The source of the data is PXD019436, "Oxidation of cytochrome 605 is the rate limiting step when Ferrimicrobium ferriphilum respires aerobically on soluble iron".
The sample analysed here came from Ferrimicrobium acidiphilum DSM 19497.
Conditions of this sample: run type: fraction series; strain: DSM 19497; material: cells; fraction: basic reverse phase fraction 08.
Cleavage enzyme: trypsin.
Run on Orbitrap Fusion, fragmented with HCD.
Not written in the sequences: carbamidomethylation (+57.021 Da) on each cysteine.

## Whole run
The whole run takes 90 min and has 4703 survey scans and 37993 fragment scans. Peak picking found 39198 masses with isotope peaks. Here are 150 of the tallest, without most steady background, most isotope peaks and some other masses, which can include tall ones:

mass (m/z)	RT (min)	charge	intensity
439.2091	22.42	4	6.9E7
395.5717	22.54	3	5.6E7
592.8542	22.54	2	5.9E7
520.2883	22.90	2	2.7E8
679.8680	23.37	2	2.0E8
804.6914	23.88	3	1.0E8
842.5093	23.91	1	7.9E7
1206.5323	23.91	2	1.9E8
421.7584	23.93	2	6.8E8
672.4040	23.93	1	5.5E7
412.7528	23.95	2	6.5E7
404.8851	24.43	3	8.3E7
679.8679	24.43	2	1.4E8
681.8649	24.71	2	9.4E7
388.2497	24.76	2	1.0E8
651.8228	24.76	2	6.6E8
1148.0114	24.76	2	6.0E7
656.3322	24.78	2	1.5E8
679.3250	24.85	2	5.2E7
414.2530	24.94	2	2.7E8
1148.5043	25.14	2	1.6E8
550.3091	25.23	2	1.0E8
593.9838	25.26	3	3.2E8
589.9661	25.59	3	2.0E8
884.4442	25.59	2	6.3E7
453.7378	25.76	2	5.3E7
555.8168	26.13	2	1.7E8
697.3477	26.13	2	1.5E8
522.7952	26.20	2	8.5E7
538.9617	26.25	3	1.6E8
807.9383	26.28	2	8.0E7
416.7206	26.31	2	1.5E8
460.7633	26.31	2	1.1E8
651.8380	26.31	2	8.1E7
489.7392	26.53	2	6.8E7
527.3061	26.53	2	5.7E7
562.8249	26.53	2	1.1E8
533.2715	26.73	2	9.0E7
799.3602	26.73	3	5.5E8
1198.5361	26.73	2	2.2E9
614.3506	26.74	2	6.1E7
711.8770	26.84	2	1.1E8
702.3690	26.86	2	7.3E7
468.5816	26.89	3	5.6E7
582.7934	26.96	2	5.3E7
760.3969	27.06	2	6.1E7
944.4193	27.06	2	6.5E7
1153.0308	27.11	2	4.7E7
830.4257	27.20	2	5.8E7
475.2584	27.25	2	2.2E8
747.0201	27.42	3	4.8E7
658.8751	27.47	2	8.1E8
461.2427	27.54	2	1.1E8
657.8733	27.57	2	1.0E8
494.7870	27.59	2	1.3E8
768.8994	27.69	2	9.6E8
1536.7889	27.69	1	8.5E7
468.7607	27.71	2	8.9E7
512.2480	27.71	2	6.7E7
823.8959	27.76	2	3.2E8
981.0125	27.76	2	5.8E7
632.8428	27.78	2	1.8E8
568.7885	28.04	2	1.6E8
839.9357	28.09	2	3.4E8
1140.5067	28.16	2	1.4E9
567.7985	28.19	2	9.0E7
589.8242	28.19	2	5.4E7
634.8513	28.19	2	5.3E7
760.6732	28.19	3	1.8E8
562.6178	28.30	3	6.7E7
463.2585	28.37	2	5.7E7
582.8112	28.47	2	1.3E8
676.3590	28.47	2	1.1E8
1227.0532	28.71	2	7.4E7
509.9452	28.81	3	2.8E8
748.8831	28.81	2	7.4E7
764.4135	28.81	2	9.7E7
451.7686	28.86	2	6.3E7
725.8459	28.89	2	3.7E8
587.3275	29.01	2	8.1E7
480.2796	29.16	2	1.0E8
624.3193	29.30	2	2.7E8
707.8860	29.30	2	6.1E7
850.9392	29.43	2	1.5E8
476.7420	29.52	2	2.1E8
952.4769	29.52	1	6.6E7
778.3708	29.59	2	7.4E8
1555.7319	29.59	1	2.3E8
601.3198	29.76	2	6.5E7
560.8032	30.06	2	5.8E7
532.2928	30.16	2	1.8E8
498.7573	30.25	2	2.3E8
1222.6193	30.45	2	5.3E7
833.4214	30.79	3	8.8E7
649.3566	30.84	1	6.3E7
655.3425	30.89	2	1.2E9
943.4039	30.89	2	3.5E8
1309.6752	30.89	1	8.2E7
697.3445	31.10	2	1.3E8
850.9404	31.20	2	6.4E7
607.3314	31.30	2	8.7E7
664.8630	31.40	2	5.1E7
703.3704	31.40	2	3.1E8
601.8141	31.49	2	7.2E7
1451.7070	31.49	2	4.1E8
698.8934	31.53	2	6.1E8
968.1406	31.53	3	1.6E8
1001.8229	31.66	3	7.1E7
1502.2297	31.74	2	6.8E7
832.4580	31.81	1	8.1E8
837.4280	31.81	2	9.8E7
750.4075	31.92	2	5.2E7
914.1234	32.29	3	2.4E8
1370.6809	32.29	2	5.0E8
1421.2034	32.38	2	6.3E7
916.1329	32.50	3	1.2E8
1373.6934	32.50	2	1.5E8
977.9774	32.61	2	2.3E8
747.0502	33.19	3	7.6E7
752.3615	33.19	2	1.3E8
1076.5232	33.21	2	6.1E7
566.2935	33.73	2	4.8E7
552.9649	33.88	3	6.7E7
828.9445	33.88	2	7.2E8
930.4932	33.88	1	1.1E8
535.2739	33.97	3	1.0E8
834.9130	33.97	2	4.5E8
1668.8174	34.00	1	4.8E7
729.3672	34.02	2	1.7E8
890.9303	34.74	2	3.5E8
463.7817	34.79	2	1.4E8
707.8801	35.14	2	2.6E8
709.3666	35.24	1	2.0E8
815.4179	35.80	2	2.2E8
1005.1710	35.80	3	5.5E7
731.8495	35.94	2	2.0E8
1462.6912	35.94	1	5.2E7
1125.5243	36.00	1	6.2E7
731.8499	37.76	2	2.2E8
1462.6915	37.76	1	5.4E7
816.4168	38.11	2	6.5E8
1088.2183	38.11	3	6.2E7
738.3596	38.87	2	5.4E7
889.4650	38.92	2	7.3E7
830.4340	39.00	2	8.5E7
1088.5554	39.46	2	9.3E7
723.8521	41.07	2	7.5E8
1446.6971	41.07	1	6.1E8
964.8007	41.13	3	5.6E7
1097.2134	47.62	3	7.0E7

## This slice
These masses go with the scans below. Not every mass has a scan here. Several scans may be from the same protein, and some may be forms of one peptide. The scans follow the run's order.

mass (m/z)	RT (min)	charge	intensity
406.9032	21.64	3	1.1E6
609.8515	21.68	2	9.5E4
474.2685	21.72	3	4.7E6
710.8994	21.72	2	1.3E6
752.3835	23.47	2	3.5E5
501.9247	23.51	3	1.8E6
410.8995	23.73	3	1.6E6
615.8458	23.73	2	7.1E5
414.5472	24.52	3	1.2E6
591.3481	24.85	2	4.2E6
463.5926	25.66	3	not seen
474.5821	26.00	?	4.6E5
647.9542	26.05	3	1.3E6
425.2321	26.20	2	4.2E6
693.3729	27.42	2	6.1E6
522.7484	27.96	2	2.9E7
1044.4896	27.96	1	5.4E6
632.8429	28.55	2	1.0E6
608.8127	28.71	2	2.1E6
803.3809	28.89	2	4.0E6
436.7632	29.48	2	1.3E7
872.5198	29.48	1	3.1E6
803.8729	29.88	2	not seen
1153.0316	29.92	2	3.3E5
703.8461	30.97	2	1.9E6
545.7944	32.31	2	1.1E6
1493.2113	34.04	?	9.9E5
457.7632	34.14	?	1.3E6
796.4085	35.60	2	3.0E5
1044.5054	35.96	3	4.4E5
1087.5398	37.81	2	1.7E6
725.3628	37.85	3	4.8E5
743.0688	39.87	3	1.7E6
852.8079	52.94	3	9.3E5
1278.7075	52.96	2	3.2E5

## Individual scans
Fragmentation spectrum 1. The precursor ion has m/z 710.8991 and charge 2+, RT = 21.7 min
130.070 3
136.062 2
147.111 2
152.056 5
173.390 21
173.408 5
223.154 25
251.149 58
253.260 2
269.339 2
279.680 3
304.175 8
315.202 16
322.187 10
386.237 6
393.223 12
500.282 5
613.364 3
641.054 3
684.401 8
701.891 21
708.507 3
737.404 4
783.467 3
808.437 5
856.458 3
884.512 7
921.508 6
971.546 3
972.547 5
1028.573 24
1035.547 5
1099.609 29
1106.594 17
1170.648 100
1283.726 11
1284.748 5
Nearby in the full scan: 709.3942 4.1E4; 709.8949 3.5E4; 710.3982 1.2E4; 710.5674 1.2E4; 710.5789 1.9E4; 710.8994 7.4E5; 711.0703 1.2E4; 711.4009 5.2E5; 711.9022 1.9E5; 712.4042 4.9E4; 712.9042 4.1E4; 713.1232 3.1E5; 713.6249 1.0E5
Peaks accounted for:
147.111: y(1) +K
315.202: y(3) +PA
386.237: y(4) +A
500.282: y(5) +N
613.364: y(6) +L
684.401: y(7) +A
783.467: y(8) +V
884.512: y(9) +T
971.546: y(10) +S
1028.573: y(11) +G
1099.609: y(12) +A
1170.648: y(13) +A
1283.726: y(14) +L
251.149: b(2) +HL
322.187: b(3) +A
393.223: b(4) +A
737.404: b(8)
808.437: b(9) +A
921.508: b(10) +L
1035.547: b(11) +N
1106.594: b(12) +A
304.175: b(3)-H2O
223.154: a(2)
701.891: prec-H2O(2+)
Top hit: HLAAGSTVALNAPAK
Chance of being right: 0.99
Protein: Penicillin-binding protein PbpB (pbpB1, A0A0D8FXR8)

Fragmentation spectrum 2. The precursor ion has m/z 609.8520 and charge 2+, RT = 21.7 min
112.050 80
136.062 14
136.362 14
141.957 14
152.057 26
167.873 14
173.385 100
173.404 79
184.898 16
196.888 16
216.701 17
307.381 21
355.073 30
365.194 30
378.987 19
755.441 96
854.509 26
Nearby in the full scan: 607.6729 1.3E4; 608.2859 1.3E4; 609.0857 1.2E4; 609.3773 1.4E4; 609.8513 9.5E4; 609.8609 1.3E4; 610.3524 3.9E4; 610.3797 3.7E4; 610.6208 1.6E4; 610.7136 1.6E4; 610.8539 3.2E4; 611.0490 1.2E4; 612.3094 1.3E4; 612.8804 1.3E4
Peaks accounted for:
755.441: y(7)
854.509: y(8) +V
365.194: b(4)
Top hit: VAGHVPLSPSVR
Chance of being right: 0.60
Alternative assignments: another sequence or form, probability 0.40
Protein: Penicillin-binding protein PbpB (pbpB1, A0A0D8FXR8), if the peptide is right

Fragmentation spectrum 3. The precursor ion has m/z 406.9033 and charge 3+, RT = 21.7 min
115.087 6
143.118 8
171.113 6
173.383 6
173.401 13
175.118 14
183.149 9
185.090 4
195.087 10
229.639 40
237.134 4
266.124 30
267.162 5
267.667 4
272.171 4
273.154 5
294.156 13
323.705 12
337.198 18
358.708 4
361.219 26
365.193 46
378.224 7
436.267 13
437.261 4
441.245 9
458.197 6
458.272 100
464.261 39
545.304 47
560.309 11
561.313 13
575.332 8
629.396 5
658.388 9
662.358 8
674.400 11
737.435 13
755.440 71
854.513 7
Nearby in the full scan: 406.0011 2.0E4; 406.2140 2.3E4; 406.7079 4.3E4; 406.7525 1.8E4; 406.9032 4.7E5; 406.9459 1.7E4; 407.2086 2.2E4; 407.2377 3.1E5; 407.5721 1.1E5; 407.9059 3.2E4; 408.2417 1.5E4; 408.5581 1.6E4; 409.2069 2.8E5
Peaks accounted for:
175.118: y(1) +R
361.219: y(3) +SV
458.272: y(4) +P
229.639: y(4)(2+)
545.304: y(5) +S
273.154: y(5)(2+)
658.388: y(6) +L
755.440: y(7) +P
378.224: y(7)(2+)
854.513: y(8) +V
171.113: b(2) +VA
365.193: b(4) +GH
464.261: b(5) +V
561.313: b(6) +P
674.400: b(7) +L
441.245: y(4)-NH3
737.435: y(7)-H2O
143.118: a(2)
337.198: a(4)
436.267: a(5)
185.090: int SP
195.087: int GH
237.134: int HV
266.124: int AGH
294.156: int GHV
Top hit: VAGHVPLSPSVR
Chance of being right: 0.99
Protein: Penicillin-binding protein PbpB (pbpB1, A0A0D8FXR8)

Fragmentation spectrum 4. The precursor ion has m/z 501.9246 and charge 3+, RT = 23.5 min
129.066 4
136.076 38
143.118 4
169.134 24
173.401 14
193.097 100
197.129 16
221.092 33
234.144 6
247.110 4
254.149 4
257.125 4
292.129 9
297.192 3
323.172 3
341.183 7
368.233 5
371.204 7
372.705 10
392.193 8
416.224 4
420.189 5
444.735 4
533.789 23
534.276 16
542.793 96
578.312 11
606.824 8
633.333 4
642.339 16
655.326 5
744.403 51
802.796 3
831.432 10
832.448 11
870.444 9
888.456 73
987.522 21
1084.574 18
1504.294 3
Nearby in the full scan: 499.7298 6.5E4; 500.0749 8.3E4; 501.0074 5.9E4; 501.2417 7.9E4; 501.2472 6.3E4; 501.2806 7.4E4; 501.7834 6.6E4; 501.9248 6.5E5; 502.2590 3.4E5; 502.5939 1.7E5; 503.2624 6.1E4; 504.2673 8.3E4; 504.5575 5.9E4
Peaks accounted for:
234.144: y(2) +SK
371.204: y(3) +H
744.403: y(6) +PIY
372.705: y(6)(2+)
831.432: y(7) +S
416.224: y(7)(2+)
888.456: y(8) +G
444.735: y(8)(2+)
987.522: y(9) +V
1084.574: y(10) +P
542.793: y(10)(2+)
578.312: y(11)(2+) +A
606.824: y(12)(2+) +G
642.339: y(13)(2+) +A
221.092: b(2) +GY
292.129: b(3) +A
420.189: b(5) +GA
870.444: y(8)-H2O
533.789: y(10)-H2O(2+)
633.333: y(13)-H2O(2+)
655.326: b(8)-H2O
193.097: a(2)
392.193: a(5)
129.066: int AG
169.134: int PV-CO
197.129: int PV
254.149: int PVG
341.183: int PVGS
136.076: imm. Y
Top hit: GYAGAPVGSPIYHSK
Chance of being right: 0.99
Protein: Uncharacterized protein (FEAC_15460, A0A0D8FV03)

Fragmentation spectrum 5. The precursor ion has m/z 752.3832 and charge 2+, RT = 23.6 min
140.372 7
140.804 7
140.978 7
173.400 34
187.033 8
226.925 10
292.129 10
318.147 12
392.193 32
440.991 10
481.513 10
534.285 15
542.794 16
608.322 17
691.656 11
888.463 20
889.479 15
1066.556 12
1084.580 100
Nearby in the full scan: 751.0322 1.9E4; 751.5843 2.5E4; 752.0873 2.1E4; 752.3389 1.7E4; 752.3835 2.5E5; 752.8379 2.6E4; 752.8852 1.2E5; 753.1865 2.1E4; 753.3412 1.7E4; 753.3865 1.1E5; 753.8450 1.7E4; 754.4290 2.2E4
The same neutral mass as scan 4, in a different charge state and at about the same time. Recurring here: scan 4's b(3), y(8), y(10) and y(10)(2+).
Peaks accounted for:
888.463: y(8)
1084.580: y(10) +PV
542.794: y(10)(2+)
292.129: b(3) +GYA
1066.556: y(10)-H2O
534.285: y(10)-NH3(2+)
Top hit: GYAGAPVGSPIYHSK
Chance of being right: 0.60
Alternative assignments: another sequence or form, probability 0.40
Protein: Uncharacterized protein (FEAC_15460, A0A0D8FV03), if the peptide is right

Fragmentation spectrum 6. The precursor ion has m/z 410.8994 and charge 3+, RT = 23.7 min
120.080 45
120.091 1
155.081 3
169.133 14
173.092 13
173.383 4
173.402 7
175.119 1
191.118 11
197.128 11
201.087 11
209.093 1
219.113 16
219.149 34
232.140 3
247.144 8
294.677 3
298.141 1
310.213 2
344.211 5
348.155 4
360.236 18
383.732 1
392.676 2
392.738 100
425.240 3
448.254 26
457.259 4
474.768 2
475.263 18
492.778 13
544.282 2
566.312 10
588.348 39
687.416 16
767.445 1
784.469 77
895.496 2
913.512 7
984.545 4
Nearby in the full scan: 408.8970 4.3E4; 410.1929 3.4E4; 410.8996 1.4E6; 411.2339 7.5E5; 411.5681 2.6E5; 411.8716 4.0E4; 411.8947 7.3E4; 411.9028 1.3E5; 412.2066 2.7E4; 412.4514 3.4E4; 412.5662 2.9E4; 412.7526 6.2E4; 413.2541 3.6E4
Peaks accounted for:
175.119: y(1) +R
232.140: y(2) +G
360.236: y(3) +K
475.263: y(4) +D
588.348: y(5) +I
294.677: y(5)(2+)
687.416: y(6) +V
344.211: y(6)(2+)
784.469: y(7) +P
392.738: y(7)(2+)
913.512: y(8) +E
457.259: y(8)(2+)
984.545: y(9) +A
492.778: y(9)(2+)
566.312: y(10)(2+) +F
247.144: b(2) +VF
544.282: b(5) +AEP
767.445: y(7)-NH3
383.732: y(7)-H2O(2+)
895.496: y(8)-H2O
448.254: y(8)-H2O(2+)
219.149: a(2)
169.133: int PV-CO
173.092: int AE-CO
191.118: int FA-CO
197.128: int PV
201.087: int AE
219.113: int FA
298.141: int AEP
310.213: int PVI
348.155: int FAE
425.240: int PVID
120.080: imm. F
Top hit: VFAEPVIDKGR
Chance of being right: 0.99
Protein: Phosphoribosylaminoimidazole-succinocarboxamide synthase (purC2, A0A0D8FVF3)

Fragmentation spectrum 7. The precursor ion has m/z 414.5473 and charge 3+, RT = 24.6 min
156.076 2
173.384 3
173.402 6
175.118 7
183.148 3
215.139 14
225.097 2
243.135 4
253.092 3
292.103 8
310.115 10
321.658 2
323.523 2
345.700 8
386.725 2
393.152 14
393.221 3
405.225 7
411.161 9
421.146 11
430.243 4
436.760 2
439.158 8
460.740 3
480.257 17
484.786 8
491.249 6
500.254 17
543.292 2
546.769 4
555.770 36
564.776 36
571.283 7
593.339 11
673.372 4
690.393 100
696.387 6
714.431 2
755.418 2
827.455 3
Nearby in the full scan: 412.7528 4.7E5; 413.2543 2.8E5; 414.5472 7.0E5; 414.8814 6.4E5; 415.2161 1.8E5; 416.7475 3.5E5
Peaks accounted for:
175.118: y(1) +R
393.221: y(3) +FA
480.257: y(4) +S
593.339: y(5) +L
690.393: y(6) +P
345.700: y(6)(2+)
827.455: y(7) +H
500.254: y(9)(2+) +GD
564.776: y(10)(2+) +E
243.135: b(2) +IE
673.372: y(6)-NH3
405.225: y(7)-H2O(2+)
491.249: y(9)-H2O(2+)
555.770: y(10)-H2O(2+)
215.139: a(2)
225.097: int DH-CO
253.092: int DH
310.115: int GDH
439.158: int EGDH
Top hit: IEGDHPLSFAR
Chance of being right: 0.99
Protein: Acetyl-coenzyme A synthetase (acsA3, A0A0D8FSF9)

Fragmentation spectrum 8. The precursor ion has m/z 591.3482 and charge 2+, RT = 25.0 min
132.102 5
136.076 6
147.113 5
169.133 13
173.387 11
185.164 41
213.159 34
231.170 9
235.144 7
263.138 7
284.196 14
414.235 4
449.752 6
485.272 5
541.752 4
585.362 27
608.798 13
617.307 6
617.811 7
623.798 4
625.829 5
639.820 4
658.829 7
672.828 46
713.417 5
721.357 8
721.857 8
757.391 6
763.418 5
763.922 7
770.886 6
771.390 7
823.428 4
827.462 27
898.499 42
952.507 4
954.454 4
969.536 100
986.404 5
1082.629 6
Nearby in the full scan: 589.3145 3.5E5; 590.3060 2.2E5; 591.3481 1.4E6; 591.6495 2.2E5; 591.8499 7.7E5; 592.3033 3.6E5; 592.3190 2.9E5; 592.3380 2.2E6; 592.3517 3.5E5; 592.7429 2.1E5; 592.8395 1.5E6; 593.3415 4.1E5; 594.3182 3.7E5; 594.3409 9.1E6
Peaks accounted for:
827.462: y(7)
414.235: y(7)(2+)
898.499: y(8) +A
449.752: y(8)(2+)
284.196: b(3) +ALV
Top hit: ALVADLLPVDR
Chance of being right: 0.60
Alternative assignments: another sequence or form, probability 0.40
Protein: Ribose import ATP-binding protein RbsA (rbsA, A0A0D8FQ77), if the peptide is right

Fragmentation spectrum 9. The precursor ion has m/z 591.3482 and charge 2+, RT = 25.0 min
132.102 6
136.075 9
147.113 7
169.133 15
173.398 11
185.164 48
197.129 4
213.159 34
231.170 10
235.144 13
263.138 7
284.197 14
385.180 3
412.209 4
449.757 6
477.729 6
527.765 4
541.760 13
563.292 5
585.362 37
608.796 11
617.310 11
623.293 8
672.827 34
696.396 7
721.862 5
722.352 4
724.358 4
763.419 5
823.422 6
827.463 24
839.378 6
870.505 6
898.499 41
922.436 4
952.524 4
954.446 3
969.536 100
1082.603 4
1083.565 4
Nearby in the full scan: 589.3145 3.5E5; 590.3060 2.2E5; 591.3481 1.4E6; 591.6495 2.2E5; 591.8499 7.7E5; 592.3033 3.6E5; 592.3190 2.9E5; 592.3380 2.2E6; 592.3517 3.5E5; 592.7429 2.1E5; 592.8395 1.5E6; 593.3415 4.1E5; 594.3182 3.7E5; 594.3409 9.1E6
Peaks accounted for:
827.463: y(7)
898.499: y(8) +A
449.757: y(8)(2+)
284.197: b(3) +ALV
Top hit: ALVADLLPVDR
Chance of being right: 0.60
Alternative assignments: another sequence or form, probability 0.40
Protein: Ribose import ATP-binding protein RbsA (rbsA, A0A0D8FQ77), if the peptide is right

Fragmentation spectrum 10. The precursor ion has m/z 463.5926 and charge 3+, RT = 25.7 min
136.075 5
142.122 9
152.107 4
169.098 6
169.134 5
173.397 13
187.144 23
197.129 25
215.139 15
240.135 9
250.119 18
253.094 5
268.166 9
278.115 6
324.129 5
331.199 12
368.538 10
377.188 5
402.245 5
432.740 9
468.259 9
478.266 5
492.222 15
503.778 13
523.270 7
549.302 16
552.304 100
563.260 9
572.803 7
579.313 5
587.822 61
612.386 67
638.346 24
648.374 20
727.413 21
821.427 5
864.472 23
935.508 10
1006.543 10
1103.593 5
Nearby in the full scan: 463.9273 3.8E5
Peaks accounted for:
402.245: y(3) +LNR
612.386: y(5) +PL
727.413: y(6) +N(deam)
864.472: y(7) +H
432.740: y(7)(2+)
935.508: y(8) +A
468.259: y(8)(2+)
1006.543: y(9) +A
503.778: y(9)(2+)
1103.593: y(10) +P
552.304: y(10)(2+)
368.538: y(10)(3+)
587.822: y(11)(2+) +A
638.346: y(12)(2+) +T
215.139: b(2) +LT
579.313: y(11)-NH3(2+)
197.129: b(2)-H2O
268.166: b(3)-H2O
187.144: a(2)
169.098: int AP
240.135: int APA
253.094: int HN(deam)
324.129: int AHN(deam)
492.222: int PAAHN(deam)
Top hit: LTAPAAHN(deam)PLLNR
Chance of being right: 0.99
Protein: Penicillin-binding protein PbpB (pbpB1, A0A0D8FXR8)

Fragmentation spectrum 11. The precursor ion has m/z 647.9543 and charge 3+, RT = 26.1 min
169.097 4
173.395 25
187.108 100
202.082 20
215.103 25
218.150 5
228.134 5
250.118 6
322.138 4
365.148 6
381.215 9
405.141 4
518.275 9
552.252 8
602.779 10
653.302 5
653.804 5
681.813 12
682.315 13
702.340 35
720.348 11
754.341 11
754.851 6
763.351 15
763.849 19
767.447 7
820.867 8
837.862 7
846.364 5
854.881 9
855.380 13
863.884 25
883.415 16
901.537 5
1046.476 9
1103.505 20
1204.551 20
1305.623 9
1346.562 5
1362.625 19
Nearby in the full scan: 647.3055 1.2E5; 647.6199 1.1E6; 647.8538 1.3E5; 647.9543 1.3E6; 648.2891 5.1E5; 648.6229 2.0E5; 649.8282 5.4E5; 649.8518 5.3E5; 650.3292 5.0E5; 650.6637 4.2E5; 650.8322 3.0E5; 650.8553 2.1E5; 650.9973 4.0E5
Peaks accounted for: nothing assigned
Top hit: no peptide assigned

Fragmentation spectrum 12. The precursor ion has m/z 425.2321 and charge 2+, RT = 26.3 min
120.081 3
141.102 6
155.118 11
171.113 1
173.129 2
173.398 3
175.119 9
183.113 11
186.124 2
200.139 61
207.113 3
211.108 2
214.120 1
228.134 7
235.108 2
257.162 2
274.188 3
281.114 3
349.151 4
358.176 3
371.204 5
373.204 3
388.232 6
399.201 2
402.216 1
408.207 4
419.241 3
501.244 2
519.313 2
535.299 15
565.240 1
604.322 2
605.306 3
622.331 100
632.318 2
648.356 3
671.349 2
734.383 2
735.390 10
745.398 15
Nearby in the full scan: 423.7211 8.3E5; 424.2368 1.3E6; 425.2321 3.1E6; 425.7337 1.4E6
Peaks accounted for: nothing assigned
Top hit: unknown

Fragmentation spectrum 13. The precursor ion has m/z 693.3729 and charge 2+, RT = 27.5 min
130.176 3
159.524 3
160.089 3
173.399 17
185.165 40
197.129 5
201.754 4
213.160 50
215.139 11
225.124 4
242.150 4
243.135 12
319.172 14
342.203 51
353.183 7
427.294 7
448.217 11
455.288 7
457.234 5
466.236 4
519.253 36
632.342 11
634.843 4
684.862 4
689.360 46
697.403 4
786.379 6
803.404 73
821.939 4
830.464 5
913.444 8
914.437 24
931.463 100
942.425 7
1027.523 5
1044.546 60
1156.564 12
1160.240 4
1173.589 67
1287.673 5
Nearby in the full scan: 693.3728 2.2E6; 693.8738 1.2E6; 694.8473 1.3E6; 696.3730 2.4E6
Peaks accounted for:
319.172: y(3) +GSR
448.217: y(4) +E
519.253: y(5) +A
632.342: y(6) +I
689.360: y(7) +G
803.404: y(8) +N
931.463: y(9) +Q
466.236: y(9)(2+)
1044.546: y(10) +I
1173.589: y(11) +E
213.160: b(2) +VL
342.203: b(3) +E
455.288: b(4) +I
786.379: y(8)-NH3
913.444: y(9)-H2O
914.437: y(9)-NH3
457.234: y(9)-H2O(2+)
1027.523: y(10)-NH3
1156.564: y(11)-NH3
185.165: a(2)
427.294: a(4)
684.862: prec-NH3(2+)
215.139: int LE-CO
225.124: int LE-H2O
242.150: int IQ
243.135: int LE
Top hit: VLEIQNGIAEGSR
Chance of being right: 0.99
Protein: Acetyl-coenzyme A synthetase (acsA3, A0A0D8FSF9)

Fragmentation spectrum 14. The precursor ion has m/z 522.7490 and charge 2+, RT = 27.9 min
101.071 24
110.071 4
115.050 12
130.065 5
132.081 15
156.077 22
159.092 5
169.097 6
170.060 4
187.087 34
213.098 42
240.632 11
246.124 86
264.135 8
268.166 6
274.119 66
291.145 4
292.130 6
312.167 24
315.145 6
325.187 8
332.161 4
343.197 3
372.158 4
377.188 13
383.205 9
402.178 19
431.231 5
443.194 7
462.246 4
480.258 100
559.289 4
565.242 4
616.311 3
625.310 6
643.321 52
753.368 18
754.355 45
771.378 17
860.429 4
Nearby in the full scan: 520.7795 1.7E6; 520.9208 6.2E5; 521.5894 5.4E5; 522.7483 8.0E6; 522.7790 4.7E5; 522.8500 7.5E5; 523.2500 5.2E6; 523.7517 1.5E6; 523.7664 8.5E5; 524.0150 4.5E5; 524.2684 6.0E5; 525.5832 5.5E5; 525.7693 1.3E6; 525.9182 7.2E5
Peaks accounted for:
156.077: y(1) +H
213.098: y(2) +G
312.167: y(3) +V
383.205: y(4) +A
480.258: y(5) +P
240.632: y(5)(2+)
643.321: y(6) +Y
771.378: y(7) +Q
274.119: b(2) +SW
402.178: b(3) +Q
565.242: b(4) +Y
754.355: y(7)-NH3
246.124: a(2)
169.097: int PA
264.135: int QY-CO
268.166: int PAV
292.130: int QY
315.145: int WQ
325.187: int PAVG
332.161: int YPA
431.231: int YPAV
101.071: imm. Q
110.071: imm. H
159.092: imm. W
Top hit: SWQYPAVGH
Chance of being right: 0.99
Protein: Uncharacterized protein (FEAC_15460, A0A0D8FV03)

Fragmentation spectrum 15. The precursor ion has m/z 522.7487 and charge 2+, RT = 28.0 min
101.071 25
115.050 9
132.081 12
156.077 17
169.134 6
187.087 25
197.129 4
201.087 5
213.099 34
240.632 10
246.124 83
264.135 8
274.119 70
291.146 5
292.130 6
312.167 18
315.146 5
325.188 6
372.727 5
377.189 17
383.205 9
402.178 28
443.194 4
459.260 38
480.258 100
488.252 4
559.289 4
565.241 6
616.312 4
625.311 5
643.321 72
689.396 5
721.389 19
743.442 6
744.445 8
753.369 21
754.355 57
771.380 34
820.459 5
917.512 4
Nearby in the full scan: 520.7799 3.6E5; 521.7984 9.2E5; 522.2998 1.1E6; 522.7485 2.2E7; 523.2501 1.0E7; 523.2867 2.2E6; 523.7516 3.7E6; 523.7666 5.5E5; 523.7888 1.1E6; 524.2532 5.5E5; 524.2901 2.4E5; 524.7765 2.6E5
Same precursor as scan 14 and at about the same time. The peaks in common include scan 14's y(1), y(2), y(3), y(4), y(5), y(5)(2+), y(6) and y(7).
Peaks accounted for:
156.077: y(1) +H
213.099: y(2) +G
312.167: y(3) +V
383.205: y(4) +A
480.258: y(5) +P
240.632: y(5)(2+)
643.321: y(6) +Y
771.380: y(7) +Q
274.119: b(2) +SW
402.178: b(3) +Q
565.241: b(4) +Y
754.355: y(7)-NH3
246.124: a(2)
264.135: int QY-CO
292.130: int QY
315.146: int WQ
325.188: int PAVG
101.071: imm. Q
Top hit: SWQYPAVGH
Chance of being right: 0.99
Protein: Uncharacterized protein (FEAC_15460, A0A0D8FV03)

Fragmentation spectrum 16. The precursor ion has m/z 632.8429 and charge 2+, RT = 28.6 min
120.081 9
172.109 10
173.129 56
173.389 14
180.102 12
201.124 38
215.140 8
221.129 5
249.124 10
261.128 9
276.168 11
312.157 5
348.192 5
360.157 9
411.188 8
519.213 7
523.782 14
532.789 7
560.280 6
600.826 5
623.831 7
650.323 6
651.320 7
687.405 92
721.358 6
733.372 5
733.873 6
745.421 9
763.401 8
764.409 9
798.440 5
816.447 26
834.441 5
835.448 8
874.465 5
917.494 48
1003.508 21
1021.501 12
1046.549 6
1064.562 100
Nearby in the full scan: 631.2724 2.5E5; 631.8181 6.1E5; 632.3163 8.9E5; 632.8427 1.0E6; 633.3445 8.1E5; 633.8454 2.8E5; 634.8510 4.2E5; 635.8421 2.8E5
Peaks accounted for:
687.405: y(7)
816.447: y(8) +E
917.494: y(9) +T
1064.562: y(10) +F
532.789: y(10)(2+)
201.124: b(2) +TV
348.192: b(3) +F
798.440: y(8)-H2O
1046.549: y(10)-H2O
523.782: y(10)-H2O(2+)
173.129: a(2)
215.140: int TL
221.129: int FT-CO
249.124: int FT
120.081: imm. F
Top hit: TVFTEPASTLAK
Chance of being right: 0.90
Protein: Leucine-binding protein domain-containing protein (FEAC_21700, A0A0D8FSZ8)

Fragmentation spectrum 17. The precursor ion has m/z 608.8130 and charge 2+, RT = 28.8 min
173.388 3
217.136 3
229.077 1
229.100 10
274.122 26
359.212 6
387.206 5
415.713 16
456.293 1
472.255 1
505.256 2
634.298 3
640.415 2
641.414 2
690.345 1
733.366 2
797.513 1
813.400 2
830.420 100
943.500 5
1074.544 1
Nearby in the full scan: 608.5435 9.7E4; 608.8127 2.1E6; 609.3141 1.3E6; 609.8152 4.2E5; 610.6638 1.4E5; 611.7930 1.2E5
Peaks accounted for:
505.256: y(4)
634.298: y(5) +E
733.366: y(6) +V
830.420: y(7) +P
415.713: y(7)(2+)
943.500: y(8) +I
472.255: y(8)(2+)
1074.544: y(9) +M
274.122: b(3) +AAM
387.206: b(4) +I
813.400: y(7)-NH3
359.212: a(4)
Top hit: AAMIPVECVAR
Chance of being right: 0.99
Protein: Phosphoribosylaminoimidazole-succinocarboxamide synthase (purC2, A0A0D8FVF3)

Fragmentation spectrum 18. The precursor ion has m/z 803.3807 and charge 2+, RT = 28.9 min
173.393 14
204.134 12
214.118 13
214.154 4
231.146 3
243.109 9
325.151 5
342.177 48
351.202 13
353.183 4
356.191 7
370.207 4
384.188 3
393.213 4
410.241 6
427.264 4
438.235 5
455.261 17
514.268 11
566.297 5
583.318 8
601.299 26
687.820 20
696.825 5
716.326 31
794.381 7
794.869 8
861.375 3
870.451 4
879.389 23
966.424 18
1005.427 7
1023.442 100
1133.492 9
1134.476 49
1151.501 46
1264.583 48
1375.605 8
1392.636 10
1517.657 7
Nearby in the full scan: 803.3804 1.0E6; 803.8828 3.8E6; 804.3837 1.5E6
Peaks accounted for:
204.134: y(2) +GK
351.202: y(3) +F
514.268: y(4) +Y
601.299: y(5) +S
716.326: y(6) +N(deam)
879.389: y(7) +Y
966.424: y(8) +S
1023.442: y(9) +G
1151.501: y(10) +Q
1264.583: y(11) +L
1392.636: y(12) +Q
696.825: y(12)(2+)
214.118: b(2) +VN
342.177: b(3) +Q
455.261: b(4) +L
583.318: b(5) +Q
861.375: y(7)-H2O
1005.427: y(9)-H2O
1133.492: y(10)-H2O
1134.476: y(10)-NH3
1375.605: y(12)-NH3
687.820: y(12)-H2O(2+)
325.151: b(3)-NH3
438.235: b(4)-NH3
566.297: b(5)-NH3
427.264: a(4)
794.381: prec-H2O(2+)
794.869: prec-NH3(2+)
243.109: int NQ
356.191: int NQL
370.207: int QLQ
Top hit: VNQLQGSYN(deam)SYFGK
Chance of being right: 0.99
Protein: Penicillin-binding protein PbpB (pbpB1, A0A0D8FXR8)

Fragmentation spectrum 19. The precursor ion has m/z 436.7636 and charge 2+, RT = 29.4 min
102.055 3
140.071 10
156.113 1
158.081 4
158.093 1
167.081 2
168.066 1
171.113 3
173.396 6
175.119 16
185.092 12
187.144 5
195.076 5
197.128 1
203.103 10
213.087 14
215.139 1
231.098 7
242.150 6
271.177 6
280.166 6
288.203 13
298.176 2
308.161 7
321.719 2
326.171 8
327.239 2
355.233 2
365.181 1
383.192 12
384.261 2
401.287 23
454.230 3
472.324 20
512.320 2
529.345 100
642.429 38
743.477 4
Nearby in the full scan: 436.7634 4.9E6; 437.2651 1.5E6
Peaks accounted for:
175.119: y(1) +R
288.203: y(2) +L
401.287: y(3) +I
472.324: y(4) +A
529.345: y(5) +G
642.429: y(6) +L
321.719: y(6)(2+)
743.477: y(7) +T
231.098: b(2) +ET
158.093: y(1)-NH3
271.177: y(2)-NH3
384.261: y(3)-NH3
512.320: y(5)-NH3
213.087: b(2)-H2O
326.171: b(3)-H2O
383.192: b(4)-H2O
454.230: b(5)-H2O
102.055: a(1)
203.103: a(2)
171.113: int LG
187.144: int TL-CO
197.128: int TL-H2O
215.139: int TL
242.150: int LGA
355.233: int LGAI
Top hit: ETLGAILR
Chance of being right: 0.99
Protein: Acetyl-coenzyme A synthetase (acsA3, A0A0D8FSF9)

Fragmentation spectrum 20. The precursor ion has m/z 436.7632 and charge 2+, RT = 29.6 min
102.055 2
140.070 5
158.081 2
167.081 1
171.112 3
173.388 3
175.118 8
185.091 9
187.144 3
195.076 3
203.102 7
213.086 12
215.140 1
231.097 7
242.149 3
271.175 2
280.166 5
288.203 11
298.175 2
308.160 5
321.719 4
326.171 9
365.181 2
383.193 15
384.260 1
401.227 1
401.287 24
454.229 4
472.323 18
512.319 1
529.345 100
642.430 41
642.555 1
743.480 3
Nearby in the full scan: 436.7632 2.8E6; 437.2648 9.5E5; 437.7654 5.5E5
Same precursor as scan 19 and at about the same time. The peaks in common include that scan's y(1), y(2), y(3), y(4), y(5), y(6), y(6)(2+) and y(7).
Peaks accounted for:
175.118: y(1) +R
288.203: y(2) +L
401.287: y(3) +I
472.323: y(4) +A
529.345: y(5) +G
642.430: y(6) +L
321.719: y(6)(2+)
743.480: y(7) +T
231.097: b(2) +ET
271.175: y(2)-NH3
384.260: y(3)-NH3
512.319: y(5)-NH3
213.086: b(2)-H2O
326.171: b(3)-H2O
383.193: b(4)-H2O
454.229: b(5)-H2O
102.055: a(1)
203.102: a(2)
171.112: int LG
187.144: int TL-CO
215.140: int TL
242.149: int LGA
Top hit: ETLGAILR
Chance of being right: 0.99
Protein: Acetyl-coenzyme A synthetase (acsA3, A0A0D8FSF9)

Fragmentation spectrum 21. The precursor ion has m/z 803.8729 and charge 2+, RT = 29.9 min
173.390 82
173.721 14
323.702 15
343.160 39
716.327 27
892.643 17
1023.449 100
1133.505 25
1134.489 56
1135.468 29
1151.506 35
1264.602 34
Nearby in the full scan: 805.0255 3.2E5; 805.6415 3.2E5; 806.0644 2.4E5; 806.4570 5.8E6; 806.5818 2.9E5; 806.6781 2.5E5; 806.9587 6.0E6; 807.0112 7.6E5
Relative to scan 18, this peptide measures about 0.98 Da heavier. Shared peaks include that scan's y(6), y(9), y(10) and y(11). Moved by the same mass: that scan's b(3) to 343.160.
Peaks accounted for:
716.327: y(6)
1023.449: y(9) +GSY
1151.506: y(10) +Q
1264.602: y(11) +L
343.160: b(3) +VN(deam)Q
1133.505: y(10)-H2O
1134.489: y(10)-NH3
Top hit: VN(deam)QLQGSYN(deam)SYFGK
Chance of being right: 0.80
Alternative assignments: VNQ(deam)LQGSYN(deam)SYFGK, probability 0.10
Positional isomers that this scan does not fully resolve.
Protein: Penicillin-binding protein PbpB (pbpB1, A0A0D8FXR8)

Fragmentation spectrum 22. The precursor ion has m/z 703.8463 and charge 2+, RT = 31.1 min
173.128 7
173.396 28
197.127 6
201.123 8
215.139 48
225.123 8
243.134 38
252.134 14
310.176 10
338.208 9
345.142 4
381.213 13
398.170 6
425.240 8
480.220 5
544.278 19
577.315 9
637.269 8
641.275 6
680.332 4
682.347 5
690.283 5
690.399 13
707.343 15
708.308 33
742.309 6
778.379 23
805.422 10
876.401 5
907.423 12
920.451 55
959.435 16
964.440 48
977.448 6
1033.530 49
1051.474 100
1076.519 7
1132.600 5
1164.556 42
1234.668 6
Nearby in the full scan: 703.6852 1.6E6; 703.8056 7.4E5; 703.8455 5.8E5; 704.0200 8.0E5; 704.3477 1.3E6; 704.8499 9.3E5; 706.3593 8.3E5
Peaks accounted for:
310.176: y(2) +YK
381.213: y(3) +A
544.278: y(4) +Y
707.343: y(5) +Y
778.379: y(6) +A
907.423: y(7) +E
964.440: y(8) +G
1051.474: y(9) +S
1164.556: y(10) +L
243.134: b(2) +EL
225.123: b(2)-H2O
338.208: b(3)-H2O
425.240: b(4)-H2O
682.347: b(7)-H2O
215.139: a(2)
173.128: int LS-CO
201.123: int LS
345.142: int SGEA
398.170: int AYY
Top hit: ELLSGEAYYAYK
Chance of being right: 0.99
Protein: Leucine-binding protein domain-containing protein (FEAC_21700, A0A0D8FSZ8)

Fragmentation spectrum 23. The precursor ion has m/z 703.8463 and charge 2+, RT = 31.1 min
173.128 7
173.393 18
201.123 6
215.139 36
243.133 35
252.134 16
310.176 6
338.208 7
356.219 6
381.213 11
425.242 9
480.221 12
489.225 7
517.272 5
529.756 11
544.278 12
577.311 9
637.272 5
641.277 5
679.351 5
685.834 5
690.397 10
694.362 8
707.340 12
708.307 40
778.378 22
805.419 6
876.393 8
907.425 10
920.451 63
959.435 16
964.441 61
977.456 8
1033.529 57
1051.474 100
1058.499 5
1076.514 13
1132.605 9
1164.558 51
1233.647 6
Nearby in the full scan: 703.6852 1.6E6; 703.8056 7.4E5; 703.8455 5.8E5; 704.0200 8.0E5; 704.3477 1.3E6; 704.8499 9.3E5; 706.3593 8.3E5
Same precursor as scan 22 and at about the same time. Recurring here: that scan's y(3), y(4), y(5), y(6), y(7), y(8), y(9) and y(10).
Peaks accounted for:
310.176: y(2) +YK
381.213: y(3) +A
544.278: y(4) +Y
707.340: y(5) +Y
778.378: y(6) +A
907.425: y(7) +E
964.441: y(8) +G
1051.474: y(9) +S
1164.558: y(10) +L
243.133: b(2) +EL
356.219: b(3) +L
338.208: b(3)-H2O
425.242: b(4)-H2O
215.139: a(2)
173.128: int LS-CO
201.123: int LS
Top hit: ELLSGEAYYAYK
Chance of being right: 0.99
Protein: Leucine-binding protein domain-containing protein (FEAC_21700, A0A0D8FSZ8)

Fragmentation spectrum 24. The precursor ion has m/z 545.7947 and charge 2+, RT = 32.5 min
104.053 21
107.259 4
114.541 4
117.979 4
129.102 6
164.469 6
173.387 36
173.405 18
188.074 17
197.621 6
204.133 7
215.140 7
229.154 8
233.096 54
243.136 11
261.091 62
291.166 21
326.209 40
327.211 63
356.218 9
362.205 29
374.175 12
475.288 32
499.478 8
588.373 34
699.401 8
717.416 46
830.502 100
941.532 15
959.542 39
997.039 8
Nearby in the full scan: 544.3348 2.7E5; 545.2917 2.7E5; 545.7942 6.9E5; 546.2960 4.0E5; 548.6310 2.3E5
Peaks accounted for:
204.133: y(2) +GK
291.166: y(3) +S
362.205: y(4) +A
475.288: y(5) +I
588.373: y(6) +L
717.416: y(7) +E
830.502: y(8) +L
959.542: y(9) +E
261.091: b(2) +ME
374.175: b(3) +L
129.102: y(1)-H2O
699.401: y(7)-H2O
941.532: y(9)-H2O
233.096: a(2)
215.140: int EL-CO
243.136: int EL
356.218: int LEL
104.053: imm. M
Top hit: MELELIASGK
Chance of being right: 0.99
Protein: Phosphoribosylaminoimidazole-succinocarboxamide synthase (purC2, A0A0D8FVF3)

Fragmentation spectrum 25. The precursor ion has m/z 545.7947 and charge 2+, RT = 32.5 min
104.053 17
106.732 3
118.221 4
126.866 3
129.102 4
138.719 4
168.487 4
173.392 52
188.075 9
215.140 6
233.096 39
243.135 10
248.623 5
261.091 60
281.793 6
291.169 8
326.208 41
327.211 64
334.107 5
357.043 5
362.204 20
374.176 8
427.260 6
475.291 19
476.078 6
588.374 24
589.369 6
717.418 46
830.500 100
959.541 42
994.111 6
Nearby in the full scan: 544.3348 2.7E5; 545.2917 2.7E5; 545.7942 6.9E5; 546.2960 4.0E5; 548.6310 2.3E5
Same precursor as scan 24 and at about the same time. Recurring here: that scan's b(3), y(3), y(4), y(5), y(6), y(7), y(8) and y(9).
Peaks accounted for:
291.169: y(3) +SGK
362.204: y(4) +A
475.291: y(5) +I
588.374: y(6) +L
717.418: y(7) +E
830.500: y(8) +L
959.541: y(9) +E
261.091: b(2) +ME
374.176: b(3) +L
129.102: y(1)-H2O
233.096: a(2)
215.140: int EL-CO
243.135: int EL
427.260: int ELIA
104.053: imm. M
Top hit: MELELIASGK
Chance of being right: 0.99
Protein: Phosphoribosylaminoimidazole-succinocarboxamide synthase (purC2, A0A0D8FVF3)

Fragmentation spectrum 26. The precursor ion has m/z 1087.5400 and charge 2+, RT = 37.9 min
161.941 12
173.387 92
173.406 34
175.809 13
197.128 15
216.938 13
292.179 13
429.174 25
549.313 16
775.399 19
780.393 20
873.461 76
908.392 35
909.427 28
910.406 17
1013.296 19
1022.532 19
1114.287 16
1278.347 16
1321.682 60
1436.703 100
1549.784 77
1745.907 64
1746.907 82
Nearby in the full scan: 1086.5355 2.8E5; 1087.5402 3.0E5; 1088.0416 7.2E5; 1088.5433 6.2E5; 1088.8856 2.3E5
Peaks accounted for:
780.393: y(7)
1022.532: y(9) +IE
1321.682: y(12) +GEL
1436.703: y(13) +N(deam)
1549.784: y(14) +L
775.399: y(14)(2+)
1745.907: y(16) +PV
873.461: y(16)(2+)
429.174: b(5)
197.128: int PV
1746.907: y(16) iso1
Top hit: GDGQAPVLN(deam)GELIESVQGAYR
Chance of being right: 0.90
Protein: Phosphoribosylaminoimidazole-succinocarboxamide synthase (purC2, A0A0D8FVF3)

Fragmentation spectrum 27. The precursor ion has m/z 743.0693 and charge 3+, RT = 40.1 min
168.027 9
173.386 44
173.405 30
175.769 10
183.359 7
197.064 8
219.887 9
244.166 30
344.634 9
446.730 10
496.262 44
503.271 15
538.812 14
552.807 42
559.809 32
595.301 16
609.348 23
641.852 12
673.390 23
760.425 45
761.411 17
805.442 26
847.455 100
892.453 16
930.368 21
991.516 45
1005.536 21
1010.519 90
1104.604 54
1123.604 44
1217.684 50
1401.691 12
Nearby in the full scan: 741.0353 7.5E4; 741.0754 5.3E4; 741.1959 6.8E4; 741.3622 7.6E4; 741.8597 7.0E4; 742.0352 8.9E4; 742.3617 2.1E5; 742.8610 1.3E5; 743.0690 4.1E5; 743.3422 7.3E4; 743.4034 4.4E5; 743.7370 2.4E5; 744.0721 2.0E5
Peaks accounted for:
244.166: y(2) +PK
673.390: y(7)
760.425: y(8) +S
847.455: y(9) +S
1010.519: y(10) +Y
1123.604: y(11) +L
595.301: b(5)
805.442: b(7) +PL
991.516: b(8) +W
496.262: b(8)(2+)
1104.604: b(9) +I
552.807: b(9)(2+)
1217.684: b(10) +L
609.348: b(10)(2+)
Top hit: VPFNHPLWILYSSGTTGIPK
Chance of being right: 0.90
Protein: Acetyl-coenzyme A synthetase (acsA3, A0A0D8FSF9)

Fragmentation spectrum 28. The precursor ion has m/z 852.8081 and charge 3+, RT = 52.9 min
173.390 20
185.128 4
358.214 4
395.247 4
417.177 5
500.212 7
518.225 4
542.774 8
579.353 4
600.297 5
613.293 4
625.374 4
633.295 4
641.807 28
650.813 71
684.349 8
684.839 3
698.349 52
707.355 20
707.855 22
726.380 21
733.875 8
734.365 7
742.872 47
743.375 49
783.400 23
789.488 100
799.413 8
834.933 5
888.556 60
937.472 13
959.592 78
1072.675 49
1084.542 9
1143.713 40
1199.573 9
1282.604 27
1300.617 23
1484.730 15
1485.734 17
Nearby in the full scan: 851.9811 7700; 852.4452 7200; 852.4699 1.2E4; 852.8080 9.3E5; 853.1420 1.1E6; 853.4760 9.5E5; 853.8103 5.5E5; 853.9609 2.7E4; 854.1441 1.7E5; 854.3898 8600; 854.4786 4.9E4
Peaks accounted for:
579.353: y(5)
789.488: y(7) +PL
395.247: y(7)(2+)
888.556: y(8) +V
959.592: y(9) +A
1072.675: y(10) +L
1143.713: y(11) +A
613.293: b(7)
726.380: b(8) +L
783.400: b(9) +G
937.472: b(11) +PG
1084.542: b(12) +F
1199.573: b(13) +D
1300.617: b(14) +T
1484.730: b(16) +LA
1282.604: b(14)-H2O
185.128: int LA
358.214: int PLF
417.177: int PGFD
518.225: int PGFDT
1485.734: b(16) iso1
Top hit: VPGSSANLGPGFDTLALAVPLFLTAK
Chance of being right: 0.55
Alternative assignments: PVGSSANLGPGFDTLALAVPLFLTAK, probability 0.45
The peaks leave doubt about the order of one residue pair.
Protein: Homoserine kinase (thrB1, A0A0D8FVV6), if the peptide is right

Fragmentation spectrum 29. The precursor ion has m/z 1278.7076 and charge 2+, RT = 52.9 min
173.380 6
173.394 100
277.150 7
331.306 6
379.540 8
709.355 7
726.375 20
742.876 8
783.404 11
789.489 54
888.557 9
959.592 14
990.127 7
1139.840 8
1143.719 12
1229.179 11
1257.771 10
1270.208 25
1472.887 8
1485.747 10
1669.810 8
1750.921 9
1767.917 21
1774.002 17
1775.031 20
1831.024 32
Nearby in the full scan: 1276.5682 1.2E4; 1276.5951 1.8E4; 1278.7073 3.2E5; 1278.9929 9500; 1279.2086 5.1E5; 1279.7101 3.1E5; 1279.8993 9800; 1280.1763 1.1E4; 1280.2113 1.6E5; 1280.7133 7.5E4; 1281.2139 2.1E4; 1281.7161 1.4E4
Peaks accounted for:
789.489: y(7)
888.557: y(8) +V
959.592: y(9) +A
1143.719: y(11) +AL
1472.887: y(14) +DTL
1774.002: y(17) +PGF
1831.024: y(18) +G
1229.179: y(25)(2+)
726.375: b(8)
783.404: b(9) +G
1767.917: b(19)
709.355: b(8)-NH3
1750.921: b(19)-NH3
1270.208: prec-NH3(2+)
Top hit: VPGSSANLGPGFDTLALAVPLFLTAK
Chance of being right: 0.90
Protein: Homoserine kinase (thrB1, A0A0D8FVV6)

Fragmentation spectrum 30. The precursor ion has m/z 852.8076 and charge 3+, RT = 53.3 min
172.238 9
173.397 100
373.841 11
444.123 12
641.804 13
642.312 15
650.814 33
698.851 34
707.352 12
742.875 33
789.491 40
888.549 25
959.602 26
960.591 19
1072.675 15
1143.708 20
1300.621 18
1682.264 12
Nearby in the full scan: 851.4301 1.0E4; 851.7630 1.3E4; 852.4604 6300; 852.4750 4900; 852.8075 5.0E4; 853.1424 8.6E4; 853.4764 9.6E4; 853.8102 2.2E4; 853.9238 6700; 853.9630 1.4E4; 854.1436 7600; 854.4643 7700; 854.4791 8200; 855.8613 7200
The same neutral mass as scan 29, at another charge and at about the same time. Recurring here: scan 29's y(7), y(8), y(9) and y(11).
Peaks accounted for:
789.491: y(7)
888.549: y(8) +V
959.602: y(9) +A
1072.675: y(10) +L
1143.708: y(11) +A
1300.621: b(14)
Top hit: VPGSSANLGPGFDTLALAVPLFLTAK
Chance of being right: 0.60
Alternative assignments: another sequence or form, probability 0.40
Protein: Homoserine kinase (thrB1, A0A0D8FVV6), if the peptide is right

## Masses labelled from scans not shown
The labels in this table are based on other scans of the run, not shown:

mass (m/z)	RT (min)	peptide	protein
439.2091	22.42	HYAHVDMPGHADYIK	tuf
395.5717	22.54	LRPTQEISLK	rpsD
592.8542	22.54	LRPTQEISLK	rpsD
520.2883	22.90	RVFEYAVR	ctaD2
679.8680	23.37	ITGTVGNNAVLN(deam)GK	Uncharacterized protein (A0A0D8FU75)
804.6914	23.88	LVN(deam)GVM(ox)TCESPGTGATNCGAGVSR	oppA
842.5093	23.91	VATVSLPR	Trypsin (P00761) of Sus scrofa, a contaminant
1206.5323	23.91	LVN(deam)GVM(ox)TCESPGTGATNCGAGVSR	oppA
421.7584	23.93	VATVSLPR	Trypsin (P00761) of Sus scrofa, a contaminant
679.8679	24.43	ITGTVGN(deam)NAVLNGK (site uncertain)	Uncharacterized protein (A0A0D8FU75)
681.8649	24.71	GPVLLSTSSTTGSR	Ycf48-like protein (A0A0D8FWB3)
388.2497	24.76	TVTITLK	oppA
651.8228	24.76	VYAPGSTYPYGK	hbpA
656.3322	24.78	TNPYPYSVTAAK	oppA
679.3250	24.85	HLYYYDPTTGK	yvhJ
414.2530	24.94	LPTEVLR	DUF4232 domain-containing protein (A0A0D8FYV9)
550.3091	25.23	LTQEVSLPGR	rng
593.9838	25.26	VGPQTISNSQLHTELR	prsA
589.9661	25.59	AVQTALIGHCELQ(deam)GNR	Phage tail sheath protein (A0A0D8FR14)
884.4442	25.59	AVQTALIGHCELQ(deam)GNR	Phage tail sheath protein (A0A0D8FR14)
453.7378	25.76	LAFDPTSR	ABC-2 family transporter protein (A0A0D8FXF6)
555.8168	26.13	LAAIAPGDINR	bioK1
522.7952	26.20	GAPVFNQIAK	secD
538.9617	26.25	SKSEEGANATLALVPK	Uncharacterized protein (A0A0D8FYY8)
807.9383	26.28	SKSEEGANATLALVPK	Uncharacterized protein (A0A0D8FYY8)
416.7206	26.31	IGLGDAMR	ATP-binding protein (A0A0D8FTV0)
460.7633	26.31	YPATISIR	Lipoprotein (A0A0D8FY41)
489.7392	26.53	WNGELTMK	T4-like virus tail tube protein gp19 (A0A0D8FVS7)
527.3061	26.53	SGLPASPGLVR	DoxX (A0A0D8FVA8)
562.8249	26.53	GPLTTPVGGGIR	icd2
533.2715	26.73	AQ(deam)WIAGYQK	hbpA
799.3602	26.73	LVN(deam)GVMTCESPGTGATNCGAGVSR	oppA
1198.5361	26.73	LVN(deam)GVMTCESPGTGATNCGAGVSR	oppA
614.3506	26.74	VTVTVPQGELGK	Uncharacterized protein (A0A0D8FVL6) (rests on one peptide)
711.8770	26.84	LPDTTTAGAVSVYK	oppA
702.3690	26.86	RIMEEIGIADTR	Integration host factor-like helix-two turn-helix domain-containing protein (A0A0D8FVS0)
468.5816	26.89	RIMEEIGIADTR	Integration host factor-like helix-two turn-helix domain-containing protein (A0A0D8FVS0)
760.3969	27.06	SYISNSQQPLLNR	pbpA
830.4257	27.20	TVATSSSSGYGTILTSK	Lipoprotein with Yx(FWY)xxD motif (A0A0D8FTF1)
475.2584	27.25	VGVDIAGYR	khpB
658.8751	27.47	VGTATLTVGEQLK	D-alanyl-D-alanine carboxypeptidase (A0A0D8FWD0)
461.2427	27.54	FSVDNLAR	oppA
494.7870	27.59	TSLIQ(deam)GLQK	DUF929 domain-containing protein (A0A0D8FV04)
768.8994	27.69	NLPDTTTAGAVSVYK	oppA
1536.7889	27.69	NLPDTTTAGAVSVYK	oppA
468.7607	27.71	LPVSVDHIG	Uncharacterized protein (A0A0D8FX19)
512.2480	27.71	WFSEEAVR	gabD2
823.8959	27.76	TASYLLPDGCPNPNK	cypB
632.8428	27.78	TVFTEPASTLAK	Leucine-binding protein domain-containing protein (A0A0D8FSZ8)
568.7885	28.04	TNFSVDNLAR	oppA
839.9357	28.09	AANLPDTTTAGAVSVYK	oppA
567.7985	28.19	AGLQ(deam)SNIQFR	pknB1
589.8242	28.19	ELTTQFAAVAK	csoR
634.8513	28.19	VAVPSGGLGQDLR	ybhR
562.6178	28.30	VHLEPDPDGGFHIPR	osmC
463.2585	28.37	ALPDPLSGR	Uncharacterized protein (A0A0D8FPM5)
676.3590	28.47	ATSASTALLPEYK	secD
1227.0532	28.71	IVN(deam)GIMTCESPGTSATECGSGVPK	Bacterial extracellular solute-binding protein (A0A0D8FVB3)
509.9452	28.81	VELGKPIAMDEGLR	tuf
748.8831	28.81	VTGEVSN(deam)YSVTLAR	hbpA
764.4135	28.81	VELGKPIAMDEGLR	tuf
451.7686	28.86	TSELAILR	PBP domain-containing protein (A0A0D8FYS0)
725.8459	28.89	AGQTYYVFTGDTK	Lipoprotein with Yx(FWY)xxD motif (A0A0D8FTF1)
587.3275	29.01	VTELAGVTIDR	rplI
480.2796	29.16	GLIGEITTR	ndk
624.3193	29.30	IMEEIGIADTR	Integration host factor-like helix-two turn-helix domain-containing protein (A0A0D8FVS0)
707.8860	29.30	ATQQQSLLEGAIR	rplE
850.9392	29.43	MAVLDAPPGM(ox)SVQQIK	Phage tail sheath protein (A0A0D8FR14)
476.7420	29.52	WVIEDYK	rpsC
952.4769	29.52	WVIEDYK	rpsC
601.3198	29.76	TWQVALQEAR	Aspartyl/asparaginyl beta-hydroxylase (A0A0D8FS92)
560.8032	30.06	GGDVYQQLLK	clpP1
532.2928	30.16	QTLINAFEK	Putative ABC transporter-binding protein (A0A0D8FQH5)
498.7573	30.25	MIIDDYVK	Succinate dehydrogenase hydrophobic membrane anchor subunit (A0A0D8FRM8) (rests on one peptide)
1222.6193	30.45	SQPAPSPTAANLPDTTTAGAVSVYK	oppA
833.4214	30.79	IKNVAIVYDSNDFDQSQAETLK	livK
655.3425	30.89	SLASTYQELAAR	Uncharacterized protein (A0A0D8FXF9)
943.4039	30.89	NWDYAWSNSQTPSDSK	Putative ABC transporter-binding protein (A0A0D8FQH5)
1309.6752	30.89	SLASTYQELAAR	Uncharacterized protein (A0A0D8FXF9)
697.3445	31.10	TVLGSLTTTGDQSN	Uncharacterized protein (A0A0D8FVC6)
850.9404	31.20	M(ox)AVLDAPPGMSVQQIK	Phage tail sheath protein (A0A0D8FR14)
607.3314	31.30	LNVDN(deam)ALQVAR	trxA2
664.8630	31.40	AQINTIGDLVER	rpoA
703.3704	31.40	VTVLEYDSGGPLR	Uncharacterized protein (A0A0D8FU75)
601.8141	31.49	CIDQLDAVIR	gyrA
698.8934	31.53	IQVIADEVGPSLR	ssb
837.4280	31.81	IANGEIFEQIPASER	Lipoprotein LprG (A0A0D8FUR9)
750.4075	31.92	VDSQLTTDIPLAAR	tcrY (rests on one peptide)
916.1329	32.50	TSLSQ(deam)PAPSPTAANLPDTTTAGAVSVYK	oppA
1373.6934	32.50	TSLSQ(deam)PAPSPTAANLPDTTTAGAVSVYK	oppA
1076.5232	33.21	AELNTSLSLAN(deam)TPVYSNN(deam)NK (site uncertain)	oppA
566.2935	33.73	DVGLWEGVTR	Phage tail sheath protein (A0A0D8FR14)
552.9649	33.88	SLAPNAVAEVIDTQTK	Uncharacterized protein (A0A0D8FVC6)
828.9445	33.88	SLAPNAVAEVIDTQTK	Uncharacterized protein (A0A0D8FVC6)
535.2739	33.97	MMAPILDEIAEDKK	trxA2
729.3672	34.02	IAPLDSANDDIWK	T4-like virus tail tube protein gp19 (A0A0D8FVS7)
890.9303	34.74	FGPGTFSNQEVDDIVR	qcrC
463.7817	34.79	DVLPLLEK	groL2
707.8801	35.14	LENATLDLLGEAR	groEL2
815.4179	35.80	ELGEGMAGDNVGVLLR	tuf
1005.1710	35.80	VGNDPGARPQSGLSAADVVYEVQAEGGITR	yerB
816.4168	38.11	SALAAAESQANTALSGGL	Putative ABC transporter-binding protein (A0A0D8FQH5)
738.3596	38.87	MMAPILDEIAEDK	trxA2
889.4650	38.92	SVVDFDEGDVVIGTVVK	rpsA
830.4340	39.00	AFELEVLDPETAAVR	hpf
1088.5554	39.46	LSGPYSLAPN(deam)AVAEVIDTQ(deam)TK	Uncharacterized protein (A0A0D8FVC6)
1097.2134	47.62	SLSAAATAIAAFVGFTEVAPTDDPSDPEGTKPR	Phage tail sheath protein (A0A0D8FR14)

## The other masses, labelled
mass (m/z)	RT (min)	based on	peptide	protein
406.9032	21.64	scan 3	VAGHVPLSPSVR	pbpB1
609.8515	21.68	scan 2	VAGHVPLSPSVR (uncertain)	pbpB1, if the peptide is right
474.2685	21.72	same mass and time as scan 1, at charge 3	HLAAGSTVALNAPAK	pbpB1
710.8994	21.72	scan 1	HLAAGSTVALNAPAK	pbpB1
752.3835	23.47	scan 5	GYAGAPVGSPIYHSK (uncertain)	Uncharacterized protein (A0A0D8FV03), if the peptide is right
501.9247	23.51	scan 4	GYAGAPVGSPIYHSK	Uncharacterized protein (A0A0D8FV03)
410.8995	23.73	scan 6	VFAEPVIDKGR	purC2
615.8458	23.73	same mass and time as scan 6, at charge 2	VFAEPVIDKGR	purC2
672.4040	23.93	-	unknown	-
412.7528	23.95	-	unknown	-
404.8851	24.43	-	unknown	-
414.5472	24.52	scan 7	IEGDHPLSFAR	acsA3
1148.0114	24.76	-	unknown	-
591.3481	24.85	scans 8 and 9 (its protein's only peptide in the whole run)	ALVADLLPVDR (uncertain)	rbsA, if the peptide is right (rests on one peptide)
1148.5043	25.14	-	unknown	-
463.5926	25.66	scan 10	LTAPAAHN(deam)PLLNR	pbpB1
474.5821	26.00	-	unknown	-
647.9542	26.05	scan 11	unknown	-
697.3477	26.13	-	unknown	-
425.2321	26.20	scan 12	unknown	-
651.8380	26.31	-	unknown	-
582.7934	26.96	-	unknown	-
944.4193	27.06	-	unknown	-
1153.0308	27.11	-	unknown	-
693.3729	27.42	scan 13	VLEIQNGIAEGSR	acsA3
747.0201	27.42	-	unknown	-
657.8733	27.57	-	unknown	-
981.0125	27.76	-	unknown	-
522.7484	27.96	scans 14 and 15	SWQYPAVGH	Uncharacterized protein (A0A0D8FV03)
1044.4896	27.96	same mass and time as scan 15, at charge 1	SWQYPAVGH	Uncharacterized protein (A0A0D8FV03)
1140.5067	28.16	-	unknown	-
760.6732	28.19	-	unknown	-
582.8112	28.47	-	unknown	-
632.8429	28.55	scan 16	TVFTEPASTLAK	Leucine-binding protein domain-containing protein (A0A0D8FSZ8)
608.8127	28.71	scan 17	AAMIPVECVAR	purC2
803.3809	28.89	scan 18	VNQLQGSYN(deam)SYFGK	pbpB1
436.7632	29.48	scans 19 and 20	ETLGAILR	acsA3
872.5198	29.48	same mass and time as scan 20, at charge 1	ETLGAILR	acsA3
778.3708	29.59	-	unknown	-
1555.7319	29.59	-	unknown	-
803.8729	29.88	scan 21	VN(deam)QLQGSYN(deam)SYFGK (site uncertain)	pbpB1
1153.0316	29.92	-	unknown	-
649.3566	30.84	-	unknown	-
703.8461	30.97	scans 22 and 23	ELLSGEAYYAYK	Leucine-binding protein domain-containing protein (A0A0D8FSZ8)
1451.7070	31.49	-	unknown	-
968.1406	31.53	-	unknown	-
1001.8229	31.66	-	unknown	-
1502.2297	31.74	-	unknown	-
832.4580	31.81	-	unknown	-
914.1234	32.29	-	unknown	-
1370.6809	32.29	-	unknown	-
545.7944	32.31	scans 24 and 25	MELELIASGK	purC2
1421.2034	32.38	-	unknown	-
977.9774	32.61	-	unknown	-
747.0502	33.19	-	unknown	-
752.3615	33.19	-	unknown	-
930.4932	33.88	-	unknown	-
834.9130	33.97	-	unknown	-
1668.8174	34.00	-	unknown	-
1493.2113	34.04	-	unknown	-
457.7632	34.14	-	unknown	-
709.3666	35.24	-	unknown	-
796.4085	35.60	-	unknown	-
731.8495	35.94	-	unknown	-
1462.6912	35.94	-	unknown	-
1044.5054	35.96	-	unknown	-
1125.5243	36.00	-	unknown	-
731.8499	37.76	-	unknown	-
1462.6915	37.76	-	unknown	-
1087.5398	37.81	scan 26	GDGQAPVLN(deam)GELIESVQGAYR	purC2
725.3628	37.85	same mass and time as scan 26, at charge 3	GDGQAPVLN(deam)GELIESVQGAYR	purC2
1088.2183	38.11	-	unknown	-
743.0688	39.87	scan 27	VPFNHPLWILYSSGTTGIPK	acsA3
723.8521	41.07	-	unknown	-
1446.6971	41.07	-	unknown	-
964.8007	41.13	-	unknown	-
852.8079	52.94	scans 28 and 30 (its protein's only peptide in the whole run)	VPGSSANLGPGFDTLALAVPLFLTAK (uncertain)	thrB1, if the peptide is right (rests on one peptide)
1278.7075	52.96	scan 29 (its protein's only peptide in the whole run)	VPGSSANLGPGFDTLALAVPLFLTAK	thrB1 (rests on one peptide)

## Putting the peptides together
- Scans 1, 3, 10, 18 and 21: 4 peptides of Penicillin-binding protein PbpB (pbpB1, A0A0D8FXR8). These scans cover residues 258-271, 316-328, 528-539 and 641-655 of its 691 residues. Scan 2 may belong here too.
- Scans 4, 14 and 15: 2 peptides of Uncharacterized protein (FEAC_15460, A0A0D8FV03). These scans cover residues 41-49 and 53-67 of its 68 residues. Scan 5 may belong here too.
- Scans 6, 17, 24, 25 and 26: 4 peptides of Phosphoribosylaminoimidazole-succinocarboxamide synthase (purC2, A0A0D8FVF3). These scans cover residues 1-10, 38-48, 90-100 and 246-266 of its 295 residues.
- Scans 7, 13, 19, 20 and 27: 4 peptides of Acetyl-coenzyme A synthetase (acsA3, A0A0D8FSF9). These scans cover residues 206-213, 244-274 and 290-302 of its 648 residues.
- Scans 16, 22 and 23: 2 peptides of Leucine-binding protein domain-containing protein (FEAC_21700, A0A0D8FSZ8). These scans cover residues 172-183 and 421-432 of its 434 residues.